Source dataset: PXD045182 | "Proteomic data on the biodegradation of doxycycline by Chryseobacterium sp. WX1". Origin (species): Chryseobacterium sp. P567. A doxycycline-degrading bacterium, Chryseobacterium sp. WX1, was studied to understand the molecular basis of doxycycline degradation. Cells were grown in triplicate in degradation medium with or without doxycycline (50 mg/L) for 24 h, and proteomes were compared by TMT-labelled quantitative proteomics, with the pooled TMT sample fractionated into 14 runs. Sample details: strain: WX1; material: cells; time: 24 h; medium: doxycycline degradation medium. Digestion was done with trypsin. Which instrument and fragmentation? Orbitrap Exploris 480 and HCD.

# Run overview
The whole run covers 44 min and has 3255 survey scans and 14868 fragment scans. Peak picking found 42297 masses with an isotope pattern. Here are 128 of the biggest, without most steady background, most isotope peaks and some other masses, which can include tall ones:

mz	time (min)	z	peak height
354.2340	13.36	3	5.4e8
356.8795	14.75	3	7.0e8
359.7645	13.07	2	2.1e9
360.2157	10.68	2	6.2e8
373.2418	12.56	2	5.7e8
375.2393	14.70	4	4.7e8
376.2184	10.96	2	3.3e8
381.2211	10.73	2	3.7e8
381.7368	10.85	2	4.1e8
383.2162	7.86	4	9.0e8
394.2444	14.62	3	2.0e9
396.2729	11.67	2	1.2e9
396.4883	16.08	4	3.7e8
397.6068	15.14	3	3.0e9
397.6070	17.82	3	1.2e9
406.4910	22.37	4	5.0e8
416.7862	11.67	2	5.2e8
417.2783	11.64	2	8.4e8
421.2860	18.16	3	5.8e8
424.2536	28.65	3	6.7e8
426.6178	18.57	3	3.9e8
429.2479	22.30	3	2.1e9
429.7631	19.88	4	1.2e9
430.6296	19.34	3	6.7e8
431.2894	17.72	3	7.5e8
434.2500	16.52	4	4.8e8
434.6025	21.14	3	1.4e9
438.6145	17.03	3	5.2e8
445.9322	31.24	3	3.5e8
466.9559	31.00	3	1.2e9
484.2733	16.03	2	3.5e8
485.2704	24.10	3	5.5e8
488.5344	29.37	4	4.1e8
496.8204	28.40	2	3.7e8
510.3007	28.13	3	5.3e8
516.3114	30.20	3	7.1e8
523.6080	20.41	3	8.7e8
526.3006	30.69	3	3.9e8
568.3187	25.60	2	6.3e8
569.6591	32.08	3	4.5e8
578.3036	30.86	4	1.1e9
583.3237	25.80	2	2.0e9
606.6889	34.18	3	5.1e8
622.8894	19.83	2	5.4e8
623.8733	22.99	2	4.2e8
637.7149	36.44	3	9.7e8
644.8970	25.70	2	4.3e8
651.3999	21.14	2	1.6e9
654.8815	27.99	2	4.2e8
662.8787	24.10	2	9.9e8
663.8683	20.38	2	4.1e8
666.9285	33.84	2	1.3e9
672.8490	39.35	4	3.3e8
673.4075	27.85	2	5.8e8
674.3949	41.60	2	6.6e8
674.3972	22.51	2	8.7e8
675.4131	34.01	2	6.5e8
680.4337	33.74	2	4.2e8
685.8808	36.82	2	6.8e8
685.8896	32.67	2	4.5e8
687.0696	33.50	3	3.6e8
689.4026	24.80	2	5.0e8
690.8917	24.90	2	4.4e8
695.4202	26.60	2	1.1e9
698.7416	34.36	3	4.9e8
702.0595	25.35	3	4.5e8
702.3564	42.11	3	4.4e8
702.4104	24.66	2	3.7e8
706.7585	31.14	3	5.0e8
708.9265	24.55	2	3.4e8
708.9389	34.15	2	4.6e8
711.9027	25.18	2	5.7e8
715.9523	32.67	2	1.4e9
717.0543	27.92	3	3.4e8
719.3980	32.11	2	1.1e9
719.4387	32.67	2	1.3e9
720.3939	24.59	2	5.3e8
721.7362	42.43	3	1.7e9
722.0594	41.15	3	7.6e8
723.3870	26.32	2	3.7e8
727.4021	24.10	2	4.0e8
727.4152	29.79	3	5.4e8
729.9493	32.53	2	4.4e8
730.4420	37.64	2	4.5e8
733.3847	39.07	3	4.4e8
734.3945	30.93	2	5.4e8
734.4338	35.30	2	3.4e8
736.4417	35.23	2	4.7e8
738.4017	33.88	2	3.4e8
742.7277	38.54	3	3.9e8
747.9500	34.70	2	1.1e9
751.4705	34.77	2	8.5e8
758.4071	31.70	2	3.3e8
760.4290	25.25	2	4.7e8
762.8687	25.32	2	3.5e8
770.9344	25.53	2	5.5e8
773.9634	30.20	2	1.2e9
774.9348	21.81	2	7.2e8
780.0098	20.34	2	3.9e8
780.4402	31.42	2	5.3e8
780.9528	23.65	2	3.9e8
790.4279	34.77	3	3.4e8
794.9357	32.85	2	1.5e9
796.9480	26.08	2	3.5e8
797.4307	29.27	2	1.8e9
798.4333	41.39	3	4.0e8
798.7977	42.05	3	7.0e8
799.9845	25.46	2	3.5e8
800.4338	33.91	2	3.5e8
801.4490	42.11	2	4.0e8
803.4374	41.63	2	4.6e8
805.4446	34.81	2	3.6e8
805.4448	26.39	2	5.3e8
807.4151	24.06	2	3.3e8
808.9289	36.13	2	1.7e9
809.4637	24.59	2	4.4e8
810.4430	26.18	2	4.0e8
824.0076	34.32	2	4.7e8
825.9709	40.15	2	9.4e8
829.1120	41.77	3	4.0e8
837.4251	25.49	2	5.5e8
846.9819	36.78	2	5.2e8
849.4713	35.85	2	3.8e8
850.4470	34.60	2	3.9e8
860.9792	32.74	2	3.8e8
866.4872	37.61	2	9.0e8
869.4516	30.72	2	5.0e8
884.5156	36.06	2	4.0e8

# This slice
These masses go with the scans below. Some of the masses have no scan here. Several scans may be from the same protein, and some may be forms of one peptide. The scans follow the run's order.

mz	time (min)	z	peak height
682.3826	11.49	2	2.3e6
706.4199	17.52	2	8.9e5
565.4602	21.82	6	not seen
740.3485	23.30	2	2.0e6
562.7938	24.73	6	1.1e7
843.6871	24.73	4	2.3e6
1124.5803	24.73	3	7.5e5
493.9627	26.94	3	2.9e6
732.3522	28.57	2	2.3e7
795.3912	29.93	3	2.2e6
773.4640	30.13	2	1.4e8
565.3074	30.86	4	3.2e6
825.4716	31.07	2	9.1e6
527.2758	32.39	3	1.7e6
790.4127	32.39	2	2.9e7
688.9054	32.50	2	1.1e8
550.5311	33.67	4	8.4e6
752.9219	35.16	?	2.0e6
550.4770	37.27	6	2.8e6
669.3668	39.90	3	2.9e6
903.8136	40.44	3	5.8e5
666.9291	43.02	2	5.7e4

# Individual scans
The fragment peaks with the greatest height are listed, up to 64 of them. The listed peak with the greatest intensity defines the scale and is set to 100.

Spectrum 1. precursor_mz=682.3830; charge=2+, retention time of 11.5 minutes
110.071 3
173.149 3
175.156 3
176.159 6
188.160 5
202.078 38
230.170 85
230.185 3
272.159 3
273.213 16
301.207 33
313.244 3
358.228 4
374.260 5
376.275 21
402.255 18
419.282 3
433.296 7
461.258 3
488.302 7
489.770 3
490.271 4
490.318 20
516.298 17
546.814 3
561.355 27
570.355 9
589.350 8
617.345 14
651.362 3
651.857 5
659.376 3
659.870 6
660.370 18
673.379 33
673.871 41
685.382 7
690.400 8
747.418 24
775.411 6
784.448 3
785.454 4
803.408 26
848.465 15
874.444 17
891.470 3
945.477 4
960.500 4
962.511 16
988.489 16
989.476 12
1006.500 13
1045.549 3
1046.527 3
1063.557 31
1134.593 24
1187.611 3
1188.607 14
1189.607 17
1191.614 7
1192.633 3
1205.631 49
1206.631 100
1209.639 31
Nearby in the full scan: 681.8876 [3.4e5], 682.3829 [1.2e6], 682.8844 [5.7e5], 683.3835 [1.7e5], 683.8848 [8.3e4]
Top hit: (tmt)-ATNTGEANK(tmt)
Match confidence: confident
Alternatives: -
Protein: Signal peptidase I (lepB, A0AAD0YX54, Chryseobacterium indologenes)
Peak annotations:
376.275 y1
490.318 y2
561.355 y3
690.400 y4
747.418 y5
848.465 y6
962.511 y7
1063.557 y8
301.207 b1
402.255 b2
516.298 b3
617.345 b4
803.408 b6
874.444 b7
988.489 b8
945.477 y7-NH3
1045.549 y8-H2O
1046.527 y8-NH3
273.213 a1
374.260 a2
488.302 a3
589.350 a4
775.411 a6
960.500 a8
673.379 prec-H2O 2+
673.871 prec-NH3 2+
230.170 intact tag

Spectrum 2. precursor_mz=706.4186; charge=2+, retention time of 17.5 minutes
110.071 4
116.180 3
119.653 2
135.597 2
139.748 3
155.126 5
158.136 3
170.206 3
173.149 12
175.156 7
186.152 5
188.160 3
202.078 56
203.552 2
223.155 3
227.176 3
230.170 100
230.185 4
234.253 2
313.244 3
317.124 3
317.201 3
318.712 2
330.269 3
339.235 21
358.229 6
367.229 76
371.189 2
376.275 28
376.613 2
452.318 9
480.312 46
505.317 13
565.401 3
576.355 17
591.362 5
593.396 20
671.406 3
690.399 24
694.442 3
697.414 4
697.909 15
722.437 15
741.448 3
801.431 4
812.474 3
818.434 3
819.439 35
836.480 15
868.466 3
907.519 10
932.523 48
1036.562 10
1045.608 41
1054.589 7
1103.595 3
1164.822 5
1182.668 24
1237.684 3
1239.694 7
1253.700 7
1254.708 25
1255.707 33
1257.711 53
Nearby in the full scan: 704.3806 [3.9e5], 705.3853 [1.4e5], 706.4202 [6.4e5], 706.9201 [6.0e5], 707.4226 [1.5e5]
Top hit: (tmt)-HIIENAEK(tmt)
Match confidence: confident
Alternatives: -
Protein: Cysteine synthase family protein (EG352_03955, A0A5R9PUW2, Chryseobacterium indologenes)
Peak annotations:
376.275 y1
505.317 y2
576.355 y3
690.399 y4
819.439 y5
932.523 y6
1045.608 y7
367.229 b1
480.312 b2
593.396 b3
722.437 b4
836.480 b5
907.519 b6
1036.562 b7
801.431 y5-H2O
339.235 a1
452.318 a2
565.401 a3
694.442 a4
697.414 prec-H2O 2+
697.909 prec-NH3 2+
227.176 int II
110.071 Imm-H
230.170 intact tag

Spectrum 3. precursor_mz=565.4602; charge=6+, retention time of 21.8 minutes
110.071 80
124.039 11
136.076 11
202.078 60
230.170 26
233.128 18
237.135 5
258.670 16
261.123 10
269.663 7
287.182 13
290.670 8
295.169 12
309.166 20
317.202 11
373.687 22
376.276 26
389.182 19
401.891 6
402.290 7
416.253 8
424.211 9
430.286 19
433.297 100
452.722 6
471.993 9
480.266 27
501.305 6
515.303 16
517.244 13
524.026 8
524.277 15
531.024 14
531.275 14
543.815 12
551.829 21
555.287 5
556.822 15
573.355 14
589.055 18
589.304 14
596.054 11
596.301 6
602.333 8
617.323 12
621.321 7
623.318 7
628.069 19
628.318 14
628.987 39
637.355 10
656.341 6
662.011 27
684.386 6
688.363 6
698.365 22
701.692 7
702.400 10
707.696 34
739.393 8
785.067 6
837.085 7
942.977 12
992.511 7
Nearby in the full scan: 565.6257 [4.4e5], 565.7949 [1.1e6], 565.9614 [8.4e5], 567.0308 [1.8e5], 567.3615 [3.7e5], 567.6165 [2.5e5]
Top hit: (tmt)-SYHETGEIHK(tmt)EDVHPYQIEGM(ox)GK(tmt)
Match confidence: confident
Alternatives: -
Protein: Cysteine synthase family protein (EG352_03955, A0A5R9PUW2, Chryseobacterium indologenes)
Peak annotations:
376.276 y1
433.297 y2
290.670 y3 2+
637.355 y4
317.202 b1
480.266 b2
617.323 b3
309.166 b3 2+
373.687 b4 2+
424.211 b5 2+
452.722 b6 2+
517.244 b7 2+
942.977 b12 2+
628.987 b12 3+
992.511 b13 2+
662.011 b13 3+
707.696 b14 3+
837.085 b17 3+
258.670 y3-CH4SO 2+
573.355 y4-CH4SO
702.400 y5-CH4SO
233.128 int PY-CO
237.135 int VH
261.123 int PY
389.182 int PYQ
602.333 int K(tmt)ED
739.393 int HK(tmt)ED
110.071 Imm-H
136.076 Imm-Y
230.170 intact tag

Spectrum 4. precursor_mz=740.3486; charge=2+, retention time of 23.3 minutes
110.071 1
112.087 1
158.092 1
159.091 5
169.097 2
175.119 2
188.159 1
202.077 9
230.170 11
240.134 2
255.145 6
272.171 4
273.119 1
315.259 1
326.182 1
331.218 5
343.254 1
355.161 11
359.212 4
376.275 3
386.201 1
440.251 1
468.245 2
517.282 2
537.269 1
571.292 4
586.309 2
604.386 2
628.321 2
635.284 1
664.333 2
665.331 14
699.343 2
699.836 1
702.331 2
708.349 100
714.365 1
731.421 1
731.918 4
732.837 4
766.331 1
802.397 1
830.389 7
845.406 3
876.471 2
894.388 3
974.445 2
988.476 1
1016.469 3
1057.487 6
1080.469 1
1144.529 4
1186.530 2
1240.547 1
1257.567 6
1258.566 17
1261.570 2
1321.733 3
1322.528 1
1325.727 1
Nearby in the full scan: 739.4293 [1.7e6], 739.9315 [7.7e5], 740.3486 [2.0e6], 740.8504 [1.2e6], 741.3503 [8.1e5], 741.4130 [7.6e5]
Top hit: (tmt)-EM(ox)EMQWQPR
Match confidence: probable
Alternatives: -
Protein: TonB-dependent receptor (EU348_09535, A0A411DM21, Chryseobacterium indologenes)
Peak annotations:
175.119 y1
272.171 y2
586.309 y4
714.365 y5
845.406 y6
974.445 y7
359.212 b1
635.284 b3
766.331 b4
894.388 b5
1080.469 b6
158.092 y1-NH3
255.145 y2-NH3
1057.487 y8-CH4SO
571.292 b3-CH4SO
702.331 b4-CH4SO
830.389 b5-CH4SO
1016.469 b6-CH4SO
1144.529 b7-CH4SO
331.218 a1
708.349 prec-CH4SO 2+
112.087 Imm-R-NH3
159.091 Imm-W
230.170 intact tag

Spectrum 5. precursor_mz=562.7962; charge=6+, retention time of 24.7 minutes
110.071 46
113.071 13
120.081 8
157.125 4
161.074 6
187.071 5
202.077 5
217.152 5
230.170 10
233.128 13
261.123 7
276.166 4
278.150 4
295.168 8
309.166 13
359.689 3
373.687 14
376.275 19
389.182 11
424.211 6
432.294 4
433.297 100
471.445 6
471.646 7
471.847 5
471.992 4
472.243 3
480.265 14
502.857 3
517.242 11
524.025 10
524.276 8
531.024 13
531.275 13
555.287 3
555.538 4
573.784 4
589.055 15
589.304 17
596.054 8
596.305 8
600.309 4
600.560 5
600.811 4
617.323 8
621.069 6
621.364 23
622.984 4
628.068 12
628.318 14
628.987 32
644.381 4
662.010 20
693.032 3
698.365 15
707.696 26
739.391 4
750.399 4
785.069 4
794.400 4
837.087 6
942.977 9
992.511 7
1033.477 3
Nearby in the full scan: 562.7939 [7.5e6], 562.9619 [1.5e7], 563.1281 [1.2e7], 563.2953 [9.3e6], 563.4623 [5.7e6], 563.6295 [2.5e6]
Compared with scan 3, the neutral mass is about 15.98 Da lighter. The peaks in common include that scan's b12 2+, b12 3+, b13 2+, b13 3+, b14 3+, b17 3+, y1 and y2. Moved by the same mass: that scan's y4 to 621.364.
Top hit: (tmt)-SYHETGEIHK(tmt)EDVHPYQIEGMGK(tmt)
Match confidence: confident
Alternatives: -
Protein: Cysteine synthase family protein (EG352_03955, A0A5R9PUW2, Chryseobacterium indologenes)
Peak annotations:
376.275 y1
433.297 y2
217.152 y2 2+
621.364 y4
750.399 y5
480.265 b2
617.323 b3
309.166 b3 2+
373.687 b4 2+
424.211 b5 2+
1033.477 b7
517.242 b7 2+
573.784 b8 2+
942.977 b12 2+
628.987 b12 3+
992.511 b13 2+
662.010 b13 3+
707.696 b14 3+
794.400 b16 3+
837.087 b17 3+
187.071 int GE
233.128 int PY-CO
261.123 int PY
389.182 int PYQ
739.391 int HK(tmt)ED
110.071 Imm-H
230.170 intact tag

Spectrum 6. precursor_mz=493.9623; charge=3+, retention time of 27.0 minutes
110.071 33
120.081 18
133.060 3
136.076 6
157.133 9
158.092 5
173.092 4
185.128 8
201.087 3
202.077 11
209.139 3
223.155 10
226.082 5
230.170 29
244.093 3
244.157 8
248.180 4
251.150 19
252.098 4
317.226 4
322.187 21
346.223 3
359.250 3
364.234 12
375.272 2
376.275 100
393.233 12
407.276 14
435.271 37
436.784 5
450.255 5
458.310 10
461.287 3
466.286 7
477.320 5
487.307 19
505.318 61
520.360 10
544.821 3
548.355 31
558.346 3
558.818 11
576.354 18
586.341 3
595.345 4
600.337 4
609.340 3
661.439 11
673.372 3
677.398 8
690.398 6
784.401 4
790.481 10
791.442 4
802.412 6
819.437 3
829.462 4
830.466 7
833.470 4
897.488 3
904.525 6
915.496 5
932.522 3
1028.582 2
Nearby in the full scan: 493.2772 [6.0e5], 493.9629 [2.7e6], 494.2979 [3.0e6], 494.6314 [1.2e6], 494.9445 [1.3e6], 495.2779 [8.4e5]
Compared with scan 2, the neutral mass is about 68.04 Da heavier. The peaks in common include that scan's y1, y2, y3, y4, y5 and y6. Shifted by that mass: that scan's b1 to 435.271 (b4 here), b2 to 548.355 (b5 here), b3 to 661.439 (b6 here), b4 to 790.481 (b7 here), b5 to 904.525 (b8 here).
Top hit: IALHIIENAEK(tmt)
Match confidence: confident
Alternatives: -
Protein: Cysteine synthase family protein (EG352_03955, A0A5R9PUW2, Chryseobacterium indologenes)
Peak annotations:
376.275 y1
505.318 y2
576.354 y3
690.398 y4
819.437 y5
932.522 y6
185.128 b2
435.271 b4
548.355 b5
661.439 b6
790.481 b7
904.525 b8
359.250 y1-NH3
487.307 y2-H2O
244.157 y2-H2O 2+
558.346 y3-H2O
673.372 y4-NH3
802.412 y5-NH3
915.496 y6-NH3
1028.582 y7-NH3
157.133 a2
407.276 a4
520.360 a5
173.092 int AE-CO
201.087 int AE
223.155 int LH-CO
226.082 int EN-H2O
244.093 int EN
251.150 int LH
322.187 int ALH
364.234 int LHI
477.320 int LHII
110.071 Imm-H
230.170 intact tag

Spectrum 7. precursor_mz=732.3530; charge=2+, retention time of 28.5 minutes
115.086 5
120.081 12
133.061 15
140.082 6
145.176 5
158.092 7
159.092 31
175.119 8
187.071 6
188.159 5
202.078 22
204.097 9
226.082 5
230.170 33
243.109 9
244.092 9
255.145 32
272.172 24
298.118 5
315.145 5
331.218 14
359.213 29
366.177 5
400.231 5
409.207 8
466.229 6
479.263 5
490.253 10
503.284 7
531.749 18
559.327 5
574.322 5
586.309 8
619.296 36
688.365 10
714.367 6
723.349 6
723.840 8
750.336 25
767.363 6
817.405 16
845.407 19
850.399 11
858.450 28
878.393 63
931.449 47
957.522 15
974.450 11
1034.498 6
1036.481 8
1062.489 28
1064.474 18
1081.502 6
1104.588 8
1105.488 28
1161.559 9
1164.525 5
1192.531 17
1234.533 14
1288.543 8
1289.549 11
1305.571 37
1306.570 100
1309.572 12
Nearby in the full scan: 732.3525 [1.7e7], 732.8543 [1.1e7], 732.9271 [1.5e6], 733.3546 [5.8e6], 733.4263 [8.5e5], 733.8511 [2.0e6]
Compared with scan 4, the neutral mass is about 15.99 Da lighter. The peaks in common include scan 4's b1, y1, y2, y4, y5, y6 and y7. Shifted by that mass: that scan's b3 to 619.296, b4 to 750.336, b5 to 878.393, b6 to 1064.474.
Top hit: (tmt)-EMEMQWQPR
Match confidence: confident
Alternatives: -
Protein: TonB-dependent receptor (EU348_09535, A0A411DM21, Chryseobacterium indologenes)
Peak annotations:
175.119 y1
272.172 y2
400.231 y3
586.309 y4
714.367 y5
845.407 y6
974.450 y7
1105.488 y8
359.213 b1
490.253 b2
619.296 b3
750.336 b4
878.393 b5
1064.474 b6
1192.531 b7
158.092 y1-NH3
255.145 y2-NH3
331.218 a1
850.399 a5
1036.481 a6
723.349 prec-H2O 2+
723.840 prec-NH3 2+
315.145 int QW
159.092 Imm-W
230.170 intact tag

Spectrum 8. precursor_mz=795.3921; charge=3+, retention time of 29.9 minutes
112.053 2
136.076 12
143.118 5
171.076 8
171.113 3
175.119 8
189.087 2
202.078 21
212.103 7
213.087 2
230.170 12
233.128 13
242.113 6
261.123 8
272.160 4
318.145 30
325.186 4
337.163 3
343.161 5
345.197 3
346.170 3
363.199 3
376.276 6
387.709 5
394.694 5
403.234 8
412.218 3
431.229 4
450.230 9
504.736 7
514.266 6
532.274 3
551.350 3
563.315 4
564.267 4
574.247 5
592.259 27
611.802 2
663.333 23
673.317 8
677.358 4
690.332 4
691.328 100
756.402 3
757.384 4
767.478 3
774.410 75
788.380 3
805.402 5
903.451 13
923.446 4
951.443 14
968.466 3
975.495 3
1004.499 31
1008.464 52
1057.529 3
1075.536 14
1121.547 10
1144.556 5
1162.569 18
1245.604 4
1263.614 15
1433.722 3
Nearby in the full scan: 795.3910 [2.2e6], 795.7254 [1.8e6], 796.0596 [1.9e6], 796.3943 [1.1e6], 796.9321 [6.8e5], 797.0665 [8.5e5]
Top hit: (tmt)-N(deam)C(cam)SVPYGITSATEPNISSTR
Match confidence: confident
Alternatives: -
Protein: Linear amide C-N hydrolase (EG352_09900, A0A5R9PIZ6, Chryseobacterium indologenes)
Peak annotations:
175.119 y1
363.199 y3
450.230 y4
563.315 y5
677.358 y6
774.410 y7
387.709 y7 2+
903.451 y8
1004.499 y9
1075.536 y10
1162.569 y11
1263.614 y12
1433.722 y14
345.197 b1
592.259 b3
691.328 b4
788.380 b5
951.443 b6
1008.464 b7
1121.547 b8
346.170 y3-NH3
756.402 y7-H2O
757.384 y7-NH3
1057.529 y10-H2O
1144.556 y11-H2O
1245.604 y12-H2O
574.247 b3-H2O
673.317 b4-H2O
564.267 a3
663.333 a4
923.446 a6
143.118 int GI-CO
171.076 int TS-H2O
171.113 int GI
189.087 int TS
212.103 int PN
233.128 int PY-CO
261.123 int PY
272.160 int GIT
318.145 int PYG
325.186 int PNI
412.218 int PNIS
431.229 int PYGI
532.274 int PYGIT
136.076 Imm-Y
230.170 intact tag

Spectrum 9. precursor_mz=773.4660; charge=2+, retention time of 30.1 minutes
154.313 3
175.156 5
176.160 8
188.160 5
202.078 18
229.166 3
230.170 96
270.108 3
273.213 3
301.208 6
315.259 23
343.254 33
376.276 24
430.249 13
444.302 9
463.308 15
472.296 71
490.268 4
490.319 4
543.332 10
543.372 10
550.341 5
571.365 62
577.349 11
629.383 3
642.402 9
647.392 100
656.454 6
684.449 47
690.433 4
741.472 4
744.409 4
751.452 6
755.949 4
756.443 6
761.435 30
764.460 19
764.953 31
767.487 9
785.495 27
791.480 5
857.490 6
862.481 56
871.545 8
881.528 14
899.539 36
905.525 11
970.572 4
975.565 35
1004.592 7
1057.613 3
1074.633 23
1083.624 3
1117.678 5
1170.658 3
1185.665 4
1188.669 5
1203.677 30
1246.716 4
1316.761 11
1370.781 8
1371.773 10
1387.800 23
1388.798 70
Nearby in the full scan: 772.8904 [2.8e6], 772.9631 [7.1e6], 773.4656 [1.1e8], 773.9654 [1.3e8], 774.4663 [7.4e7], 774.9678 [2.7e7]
Top hit: (tmt)-IEVITNPSSK(tmt)
Match confidence: confident
Alternatives: -
Protein: TonB-dependent receptor (EU348_09535, A0A411DM21, Chryseobacterium indologenes)
Peak annotations:
376.276 y1
463.308 y2
550.341 y3
647.392 y4
761.435 y5
862.481 y6
975.565 y7
1074.633 y8
1203.677 y9
343.254 b1
472.296 b2
571.365 b3
684.449 b4
785.495 b5
899.539 b6
1083.624 b8
1170.658 b9
629.383 y4-H2O
744.409 y5-NH3
1057.613 y8-NH3
1185.665 y9-H2O
767.487 b5-H2O
881.528 b6-H2O
315.259 a1
444.302 a2
543.372 a3
656.454 a4
871.545 a6
764.460 prec-H2O 2+
764.953 prec-NH3 2+
230.170 intact tag

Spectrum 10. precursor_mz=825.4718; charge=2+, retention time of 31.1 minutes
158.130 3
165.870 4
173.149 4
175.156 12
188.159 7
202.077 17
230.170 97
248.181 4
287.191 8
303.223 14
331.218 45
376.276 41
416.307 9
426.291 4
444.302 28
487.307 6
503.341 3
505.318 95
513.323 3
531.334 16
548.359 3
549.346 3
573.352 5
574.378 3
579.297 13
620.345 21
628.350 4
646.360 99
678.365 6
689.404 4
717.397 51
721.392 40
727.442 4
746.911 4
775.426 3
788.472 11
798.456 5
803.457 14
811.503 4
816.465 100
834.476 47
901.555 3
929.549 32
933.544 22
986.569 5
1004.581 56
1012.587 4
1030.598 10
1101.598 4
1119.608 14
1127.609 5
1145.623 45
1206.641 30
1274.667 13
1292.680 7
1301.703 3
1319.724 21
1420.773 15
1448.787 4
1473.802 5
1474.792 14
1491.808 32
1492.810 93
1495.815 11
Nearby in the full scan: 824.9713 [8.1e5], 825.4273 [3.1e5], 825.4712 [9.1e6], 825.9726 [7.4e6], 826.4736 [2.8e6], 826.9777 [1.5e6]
Top hit: (tmt)-TLSDAVLTDEK(tmt)
Match confidence: confident
Alternatives: -
Protein: TonB-dependent receptor (EU348_09535, A0A411DM21, Chryseobacterium indologenes)
Peak annotations:
376.276 y1
505.318 y2
620.345 y3
721.392 y4
834.476 y5
933.544 y6
1004.581 y7
1119.608 y8
1206.641 y9
1319.724 y10
331.218 b1
444.302 b2
531.334 b3
646.360 b4
717.397 b5
816.465 b6
929.549 b7
1030.598 b8
1145.623 b9
1274.667 b10
487.307 y2-H2O
986.569 y7-H2O
1101.598 y8-H2O
1301.703 y10-H2O
426.291 b2-H2O
513.323 b3-H2O
628.350 b4-H2O
798.456 b6-H2O
1012.587 b8-H2O
1127.609 b9-H2O
303.223 a1
416.307 a2
503.341 a3
689.404 a5
788.472 a6
901.555 a7
230.170 intact tag

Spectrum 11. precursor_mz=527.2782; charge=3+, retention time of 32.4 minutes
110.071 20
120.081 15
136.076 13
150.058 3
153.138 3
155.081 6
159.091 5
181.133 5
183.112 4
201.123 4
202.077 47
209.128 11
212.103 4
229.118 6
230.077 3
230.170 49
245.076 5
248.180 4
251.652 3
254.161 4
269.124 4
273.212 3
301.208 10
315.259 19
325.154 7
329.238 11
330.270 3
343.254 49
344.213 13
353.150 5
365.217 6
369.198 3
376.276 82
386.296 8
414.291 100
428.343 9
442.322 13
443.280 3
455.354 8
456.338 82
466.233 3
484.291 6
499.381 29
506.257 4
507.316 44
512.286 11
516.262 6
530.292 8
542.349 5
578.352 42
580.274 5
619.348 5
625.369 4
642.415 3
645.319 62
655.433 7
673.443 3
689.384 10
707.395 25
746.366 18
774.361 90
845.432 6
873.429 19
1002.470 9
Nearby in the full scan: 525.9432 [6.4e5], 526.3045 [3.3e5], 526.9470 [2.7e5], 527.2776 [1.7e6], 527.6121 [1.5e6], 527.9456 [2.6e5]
Top hit: (tmt)-NWDEVEAMK(tmt)
Match confidence: confident
Alternatives: -
Protein: SDR family oxidoreductase (EU348_19915, A0A411DSG8, Chryseobacterium indologenes)
Peak annotations:
376.276 y1
507.316 y2
254.161 y2 2+
578.352 y3
707.395 y4
344.213 b1
530.292 b2
645.319 b3
774.361 b4
873.429 b5
1002.470 b6
689.384 y4-H2O
512.286 b2-H2O
746.366 a4
845.432 a5
159.091 Imm-W
230.170 intact tag

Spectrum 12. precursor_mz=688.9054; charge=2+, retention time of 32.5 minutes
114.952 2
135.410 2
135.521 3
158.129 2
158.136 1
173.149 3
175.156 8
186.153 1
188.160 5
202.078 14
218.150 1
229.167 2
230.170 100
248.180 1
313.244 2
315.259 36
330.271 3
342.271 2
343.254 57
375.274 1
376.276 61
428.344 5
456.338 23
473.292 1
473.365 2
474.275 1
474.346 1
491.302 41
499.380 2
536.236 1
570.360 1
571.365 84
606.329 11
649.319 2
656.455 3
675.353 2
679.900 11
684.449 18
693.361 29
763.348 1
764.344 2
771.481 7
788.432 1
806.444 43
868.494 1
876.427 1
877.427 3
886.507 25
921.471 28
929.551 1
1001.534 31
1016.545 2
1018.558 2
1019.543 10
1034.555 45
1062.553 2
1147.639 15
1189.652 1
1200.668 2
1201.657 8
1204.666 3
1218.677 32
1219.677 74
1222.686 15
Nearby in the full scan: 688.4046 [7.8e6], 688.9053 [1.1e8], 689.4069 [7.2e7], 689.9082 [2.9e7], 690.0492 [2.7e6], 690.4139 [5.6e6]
Top hit: (tmt)-IIDISDDK(tmt)
Match confidence: confident
Alternatives: -
Protein: RNA-binding protein (EU348_15795, A0A411DQC3, Chryseobacterium indologenes)
Peak annotations:
376.276 y1
491.302 y2
606.329 y3
693.361 y4
806.444 y5
921.471 y6
1034.555 y7
343.254 b1
456.338 b2
571.365 b3
684.449 b4
771.481 b5
886.507 b6
1001.534 b7
473.292 y2-H2O
474.275 y2-NH3
675.353 y4-H2O
788.432 y5-H2O
1016.545 y7-H2O
868.494 b6-H2O
315.259 a1
428.344 a2
656.455 a4
679.900 prec-H2O 2+
230.170 intact tag

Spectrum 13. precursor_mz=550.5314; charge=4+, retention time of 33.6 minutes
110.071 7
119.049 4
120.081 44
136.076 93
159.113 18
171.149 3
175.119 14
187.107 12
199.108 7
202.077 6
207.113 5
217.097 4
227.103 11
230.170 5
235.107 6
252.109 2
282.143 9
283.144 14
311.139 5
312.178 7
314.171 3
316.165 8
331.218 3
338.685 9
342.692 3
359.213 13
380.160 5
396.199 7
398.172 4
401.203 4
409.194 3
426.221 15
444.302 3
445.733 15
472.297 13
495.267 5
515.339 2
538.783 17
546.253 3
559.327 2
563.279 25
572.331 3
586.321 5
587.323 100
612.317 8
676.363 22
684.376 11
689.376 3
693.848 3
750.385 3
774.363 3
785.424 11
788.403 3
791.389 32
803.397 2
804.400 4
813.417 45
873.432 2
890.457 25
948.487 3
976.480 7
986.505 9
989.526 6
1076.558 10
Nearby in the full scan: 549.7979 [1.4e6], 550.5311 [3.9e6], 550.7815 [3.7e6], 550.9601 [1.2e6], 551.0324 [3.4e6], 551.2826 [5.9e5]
Top hit: (tmt)-ELDPEYFSVVDIHNHR
Match confidence: confident
Alternatives: -
Protein: tRNA dimethylallyltransferase (miaA, A0A411DK95, Chryseobacterium indologenes)
Peak annotations:
175.119 y1
312.178 y2
426.221 y3
563.279 y4
282.143 y4 2+
676.363 y5
338.685 y5 2+
791.389 y6
396.199 y6 2+
890.457 y7
445.733 y7 2+
989.526 y8
495.267 y8 2+
1076.558 y9
538.783 y9 2+
612.317 y10 2+
693.848 y11 2+
359.213 b1
472.297 b2
587.323 b3
684.376 b4
813.417 b5
976.480 b6
409.194 y3-NH3
546.253 y4-NH3
774.363 y6-NH3
873.432 y7-NH3
331.218 a1
444.302 a2
559.327 a3
785.424 a5
948.487 a6
159.113 int SV-CO
187.107 int SV
199.108 int PE-CO
207.113 int FS-CO
217.097 int FS-H2O
227.103 int PE
235.107 int FS
252.109 int HN
283.144 int YF-CO
311.139 int YF
314.171 int VVD
380.160 int YFS-H2O
398.172 int YFS
401.203 int SVVD
110.071 Imm-H
120.081 Imm-F
136.076 Imm-Y
230.170 intact tag

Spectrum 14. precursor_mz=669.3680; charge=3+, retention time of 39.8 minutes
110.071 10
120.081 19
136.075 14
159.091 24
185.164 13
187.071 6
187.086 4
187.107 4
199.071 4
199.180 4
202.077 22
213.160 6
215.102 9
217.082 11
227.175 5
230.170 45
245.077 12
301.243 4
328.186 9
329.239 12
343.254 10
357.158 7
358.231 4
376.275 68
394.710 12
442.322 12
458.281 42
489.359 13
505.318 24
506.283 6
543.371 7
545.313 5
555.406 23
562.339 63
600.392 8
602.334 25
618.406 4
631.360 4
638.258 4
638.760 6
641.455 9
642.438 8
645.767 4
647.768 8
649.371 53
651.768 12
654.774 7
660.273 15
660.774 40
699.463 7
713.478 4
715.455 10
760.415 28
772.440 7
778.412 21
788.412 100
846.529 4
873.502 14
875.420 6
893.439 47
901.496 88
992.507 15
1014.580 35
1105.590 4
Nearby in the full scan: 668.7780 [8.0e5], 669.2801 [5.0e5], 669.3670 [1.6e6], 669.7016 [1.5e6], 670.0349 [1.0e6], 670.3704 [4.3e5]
Top hit: (tmt)-IN(deam)SGWILVDESGEK(tmt)
Match confidence: confident
Alternatives: -
Protein: RNA-binding protein (EU348_15795, A0A411DQC3, Chryseobacterium indologenes)
Peak annotations:
376.275 y1
505.318 y2
562.339 y3
649.371 y4
778.412 y5
893.439 y6
992.507 y7
1105.590 y8
343.254 b1
458.281 b2
545.313 b3
602.334 b4
788.412 b5
901.496 b6
1014.580 b7
631.360 y4-H2O
760.415 a5
873.502 a6
185.164 int LV-CO
187.071 int GE
187.107 int VD-CO
199.071 int ES-H2O
199.180 int IL-CO
213.160 int LV
215.102 int VD
217.082 int ES
227.175 int IL
245.077 int DE
328.186 int LVD
159.091 Imm-W
230.170 intact tag

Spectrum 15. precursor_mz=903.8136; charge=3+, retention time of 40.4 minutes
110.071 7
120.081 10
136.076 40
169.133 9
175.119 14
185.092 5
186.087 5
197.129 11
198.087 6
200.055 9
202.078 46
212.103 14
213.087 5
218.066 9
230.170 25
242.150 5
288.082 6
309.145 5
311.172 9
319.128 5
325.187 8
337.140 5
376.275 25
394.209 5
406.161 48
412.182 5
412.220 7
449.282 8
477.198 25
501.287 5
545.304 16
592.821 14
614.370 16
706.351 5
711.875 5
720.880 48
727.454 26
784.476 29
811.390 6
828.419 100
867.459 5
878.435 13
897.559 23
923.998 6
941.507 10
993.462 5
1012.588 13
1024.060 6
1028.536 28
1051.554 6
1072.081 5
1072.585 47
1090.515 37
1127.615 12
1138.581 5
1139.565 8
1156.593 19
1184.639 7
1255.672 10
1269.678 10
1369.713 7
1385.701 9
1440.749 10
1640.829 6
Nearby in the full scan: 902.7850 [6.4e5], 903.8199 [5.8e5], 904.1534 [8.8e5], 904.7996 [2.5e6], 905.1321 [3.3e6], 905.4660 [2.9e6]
Top hit: (tmt)-PSSLLGIDDGANALQSIPADQIER
Match confidence: confident
Alternatives: -
Protein: TonB-dependent receptor (EU348_09535, A0A411DM21, Chryseobacterium indologenes)
Peak annotations:
175.119 y1
545.304 y4
828.419 y7
941.507 y8
1028.536 y9
1156.593 y10
1269.678 y11
501.287 b3
614.370 b4
727.454 b5
784.476 b6
897.559 b7
1012.588 b8
1127.615 b9
1184.639 b10
1255.672 b11
1369.713 b12
1440.749 b13
811.390 y7-NH3
1138.581 y10-H2O
1139.565 y10-NH3
288.082 int DDG
412.182 int PADQ
230.170 intact tag

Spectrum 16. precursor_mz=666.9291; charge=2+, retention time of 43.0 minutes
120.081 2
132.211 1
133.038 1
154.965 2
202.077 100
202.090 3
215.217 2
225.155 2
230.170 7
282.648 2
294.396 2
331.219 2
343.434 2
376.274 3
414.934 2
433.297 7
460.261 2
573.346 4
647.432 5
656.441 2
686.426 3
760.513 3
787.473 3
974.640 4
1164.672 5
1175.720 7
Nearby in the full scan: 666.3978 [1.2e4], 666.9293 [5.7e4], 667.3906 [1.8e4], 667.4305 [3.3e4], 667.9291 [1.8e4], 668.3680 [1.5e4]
Top hit: (tmt)-ETLITLGK(tmt)
Match confidence: confident
Alternatives: -
Protein: Large ribosomal subunit protein bL21 (rplU, A0A411DPG2, Chryseobacterium indologenes)
Peak annotations:
376.274 y1
433.297 y2
647.432 y4
760.513 y5
974.640 y7
460.261 b2
573.346 b3
686.426 b4
787.473 b5
331.219 a1
230.170 intact tag

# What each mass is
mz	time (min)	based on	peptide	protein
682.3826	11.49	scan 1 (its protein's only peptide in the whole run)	(tmt)-ATNTGEANK(tmt)	lepB (rests on one peptide)
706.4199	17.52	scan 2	(tmt)-HIIENAEK(tmt)	Cysteine synthase family protein (A0A5R9PUW2)
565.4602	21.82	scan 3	(tmt)-SYHETGEIHK(tmt)EDVHPYQIEGM(ox)GK(tmt)	Cysteine synthase family protein (A0A5R9PUW2)
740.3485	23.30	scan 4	(tmt)-EM(ox)EMQWQPR	TonB-dependent receptor (A0A411DM21)
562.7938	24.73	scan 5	(tmt)-SYHETGEIHK(tmt)EDVHPYQIEGMGK(tmt)	Cysteine synthase family protein (A0A5R9PUW2)
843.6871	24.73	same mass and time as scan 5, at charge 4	(tmt)-SYHETGEIHK(tmt)EDVHPYQIEGMGK(tmt)	Cysteine synthase family protein (A0A5R9PUW2)
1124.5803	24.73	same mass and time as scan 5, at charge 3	(tmt)-SYHETGEIHK(tmt)EDVHPYQIEGMGK(tmt)	Cysteine synthase family protein (A0A5R9PUW2)
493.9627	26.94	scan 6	IALHIIENAEK(tmt)	Cysteine synthase family protein (A0A5R9PUW2)
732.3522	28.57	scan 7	(tmt)-EMEMQWQPR	TonB-dependent receptor (A0A411DM21)
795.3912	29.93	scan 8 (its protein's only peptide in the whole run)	(tmt)-N(deam)C(cam)SVPYGITSATEPNISSTR	Linear amide C-N hydrolase (A0A5R9PIZ6) (rests on one peptide)
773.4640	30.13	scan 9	(tmt)-IEVITNPSSK(tmt)	TonB-dependent receptor (A0A411DM21)
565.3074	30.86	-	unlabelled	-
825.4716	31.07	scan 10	(tmt)-TLSDAVLTDEK(tmt)	TonB-dependent receptor (A0A411DM21)
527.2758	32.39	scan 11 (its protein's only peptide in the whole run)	(tmt)-NWDEVEAMK(tmt)	SDR family oxidoreductase (A0A411DSG8) (rests on one peptide)
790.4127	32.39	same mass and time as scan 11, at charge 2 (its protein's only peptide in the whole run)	(tmt)-NWDEVEAMK(tmt)	SDR family oxidoreductase (A0A411DSG8) (rests on one peptide)
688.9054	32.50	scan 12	(tmt)-IIDISDDK(tmt)	RNA-binding protein (A0A411DQC3)
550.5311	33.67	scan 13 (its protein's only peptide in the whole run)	(tmt)-ELDPEYFSVVDIHNHR	miaA (rests on one peptide)
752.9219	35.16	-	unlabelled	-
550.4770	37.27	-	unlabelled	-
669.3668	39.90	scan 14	(tmt)-IN(deam)SGWILVDESGEK(tmt)	RNA-binding protein (A0A411DQC3)
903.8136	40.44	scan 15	(tmt)-PSSLLGIDDGANALQSIPADQIER	TonB-dependent receptor (A0A411DM21)
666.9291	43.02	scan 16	(tmt)-ETLITLGK(tmt)	rplU

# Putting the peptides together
- Scans 2, 3, 5 and 6: 3 peptides of Cysteine synthase family protein (EG352_03955, A0A5R9PUW2, Chryseobacterium indologenes). These scans cover residues 48-58 and 215-237 of its 345 residues.
- Scans 4, 7, 9, 10 and 15: 4 peptides of TonB-dependent receptor (EU348_09535, A0A411DM21, Chryseobacterium indologenes). These scans cover residues 62-72, 197-230 and 812-820 of its 860 residues.
- Scans 12 and 14: 2 peptides of RNA-binding protein (EU348_15795, A0A411DQC3, Chryseobacterium indologenes). These scans cover residues 15-28 and 263-270 of its 274 residues.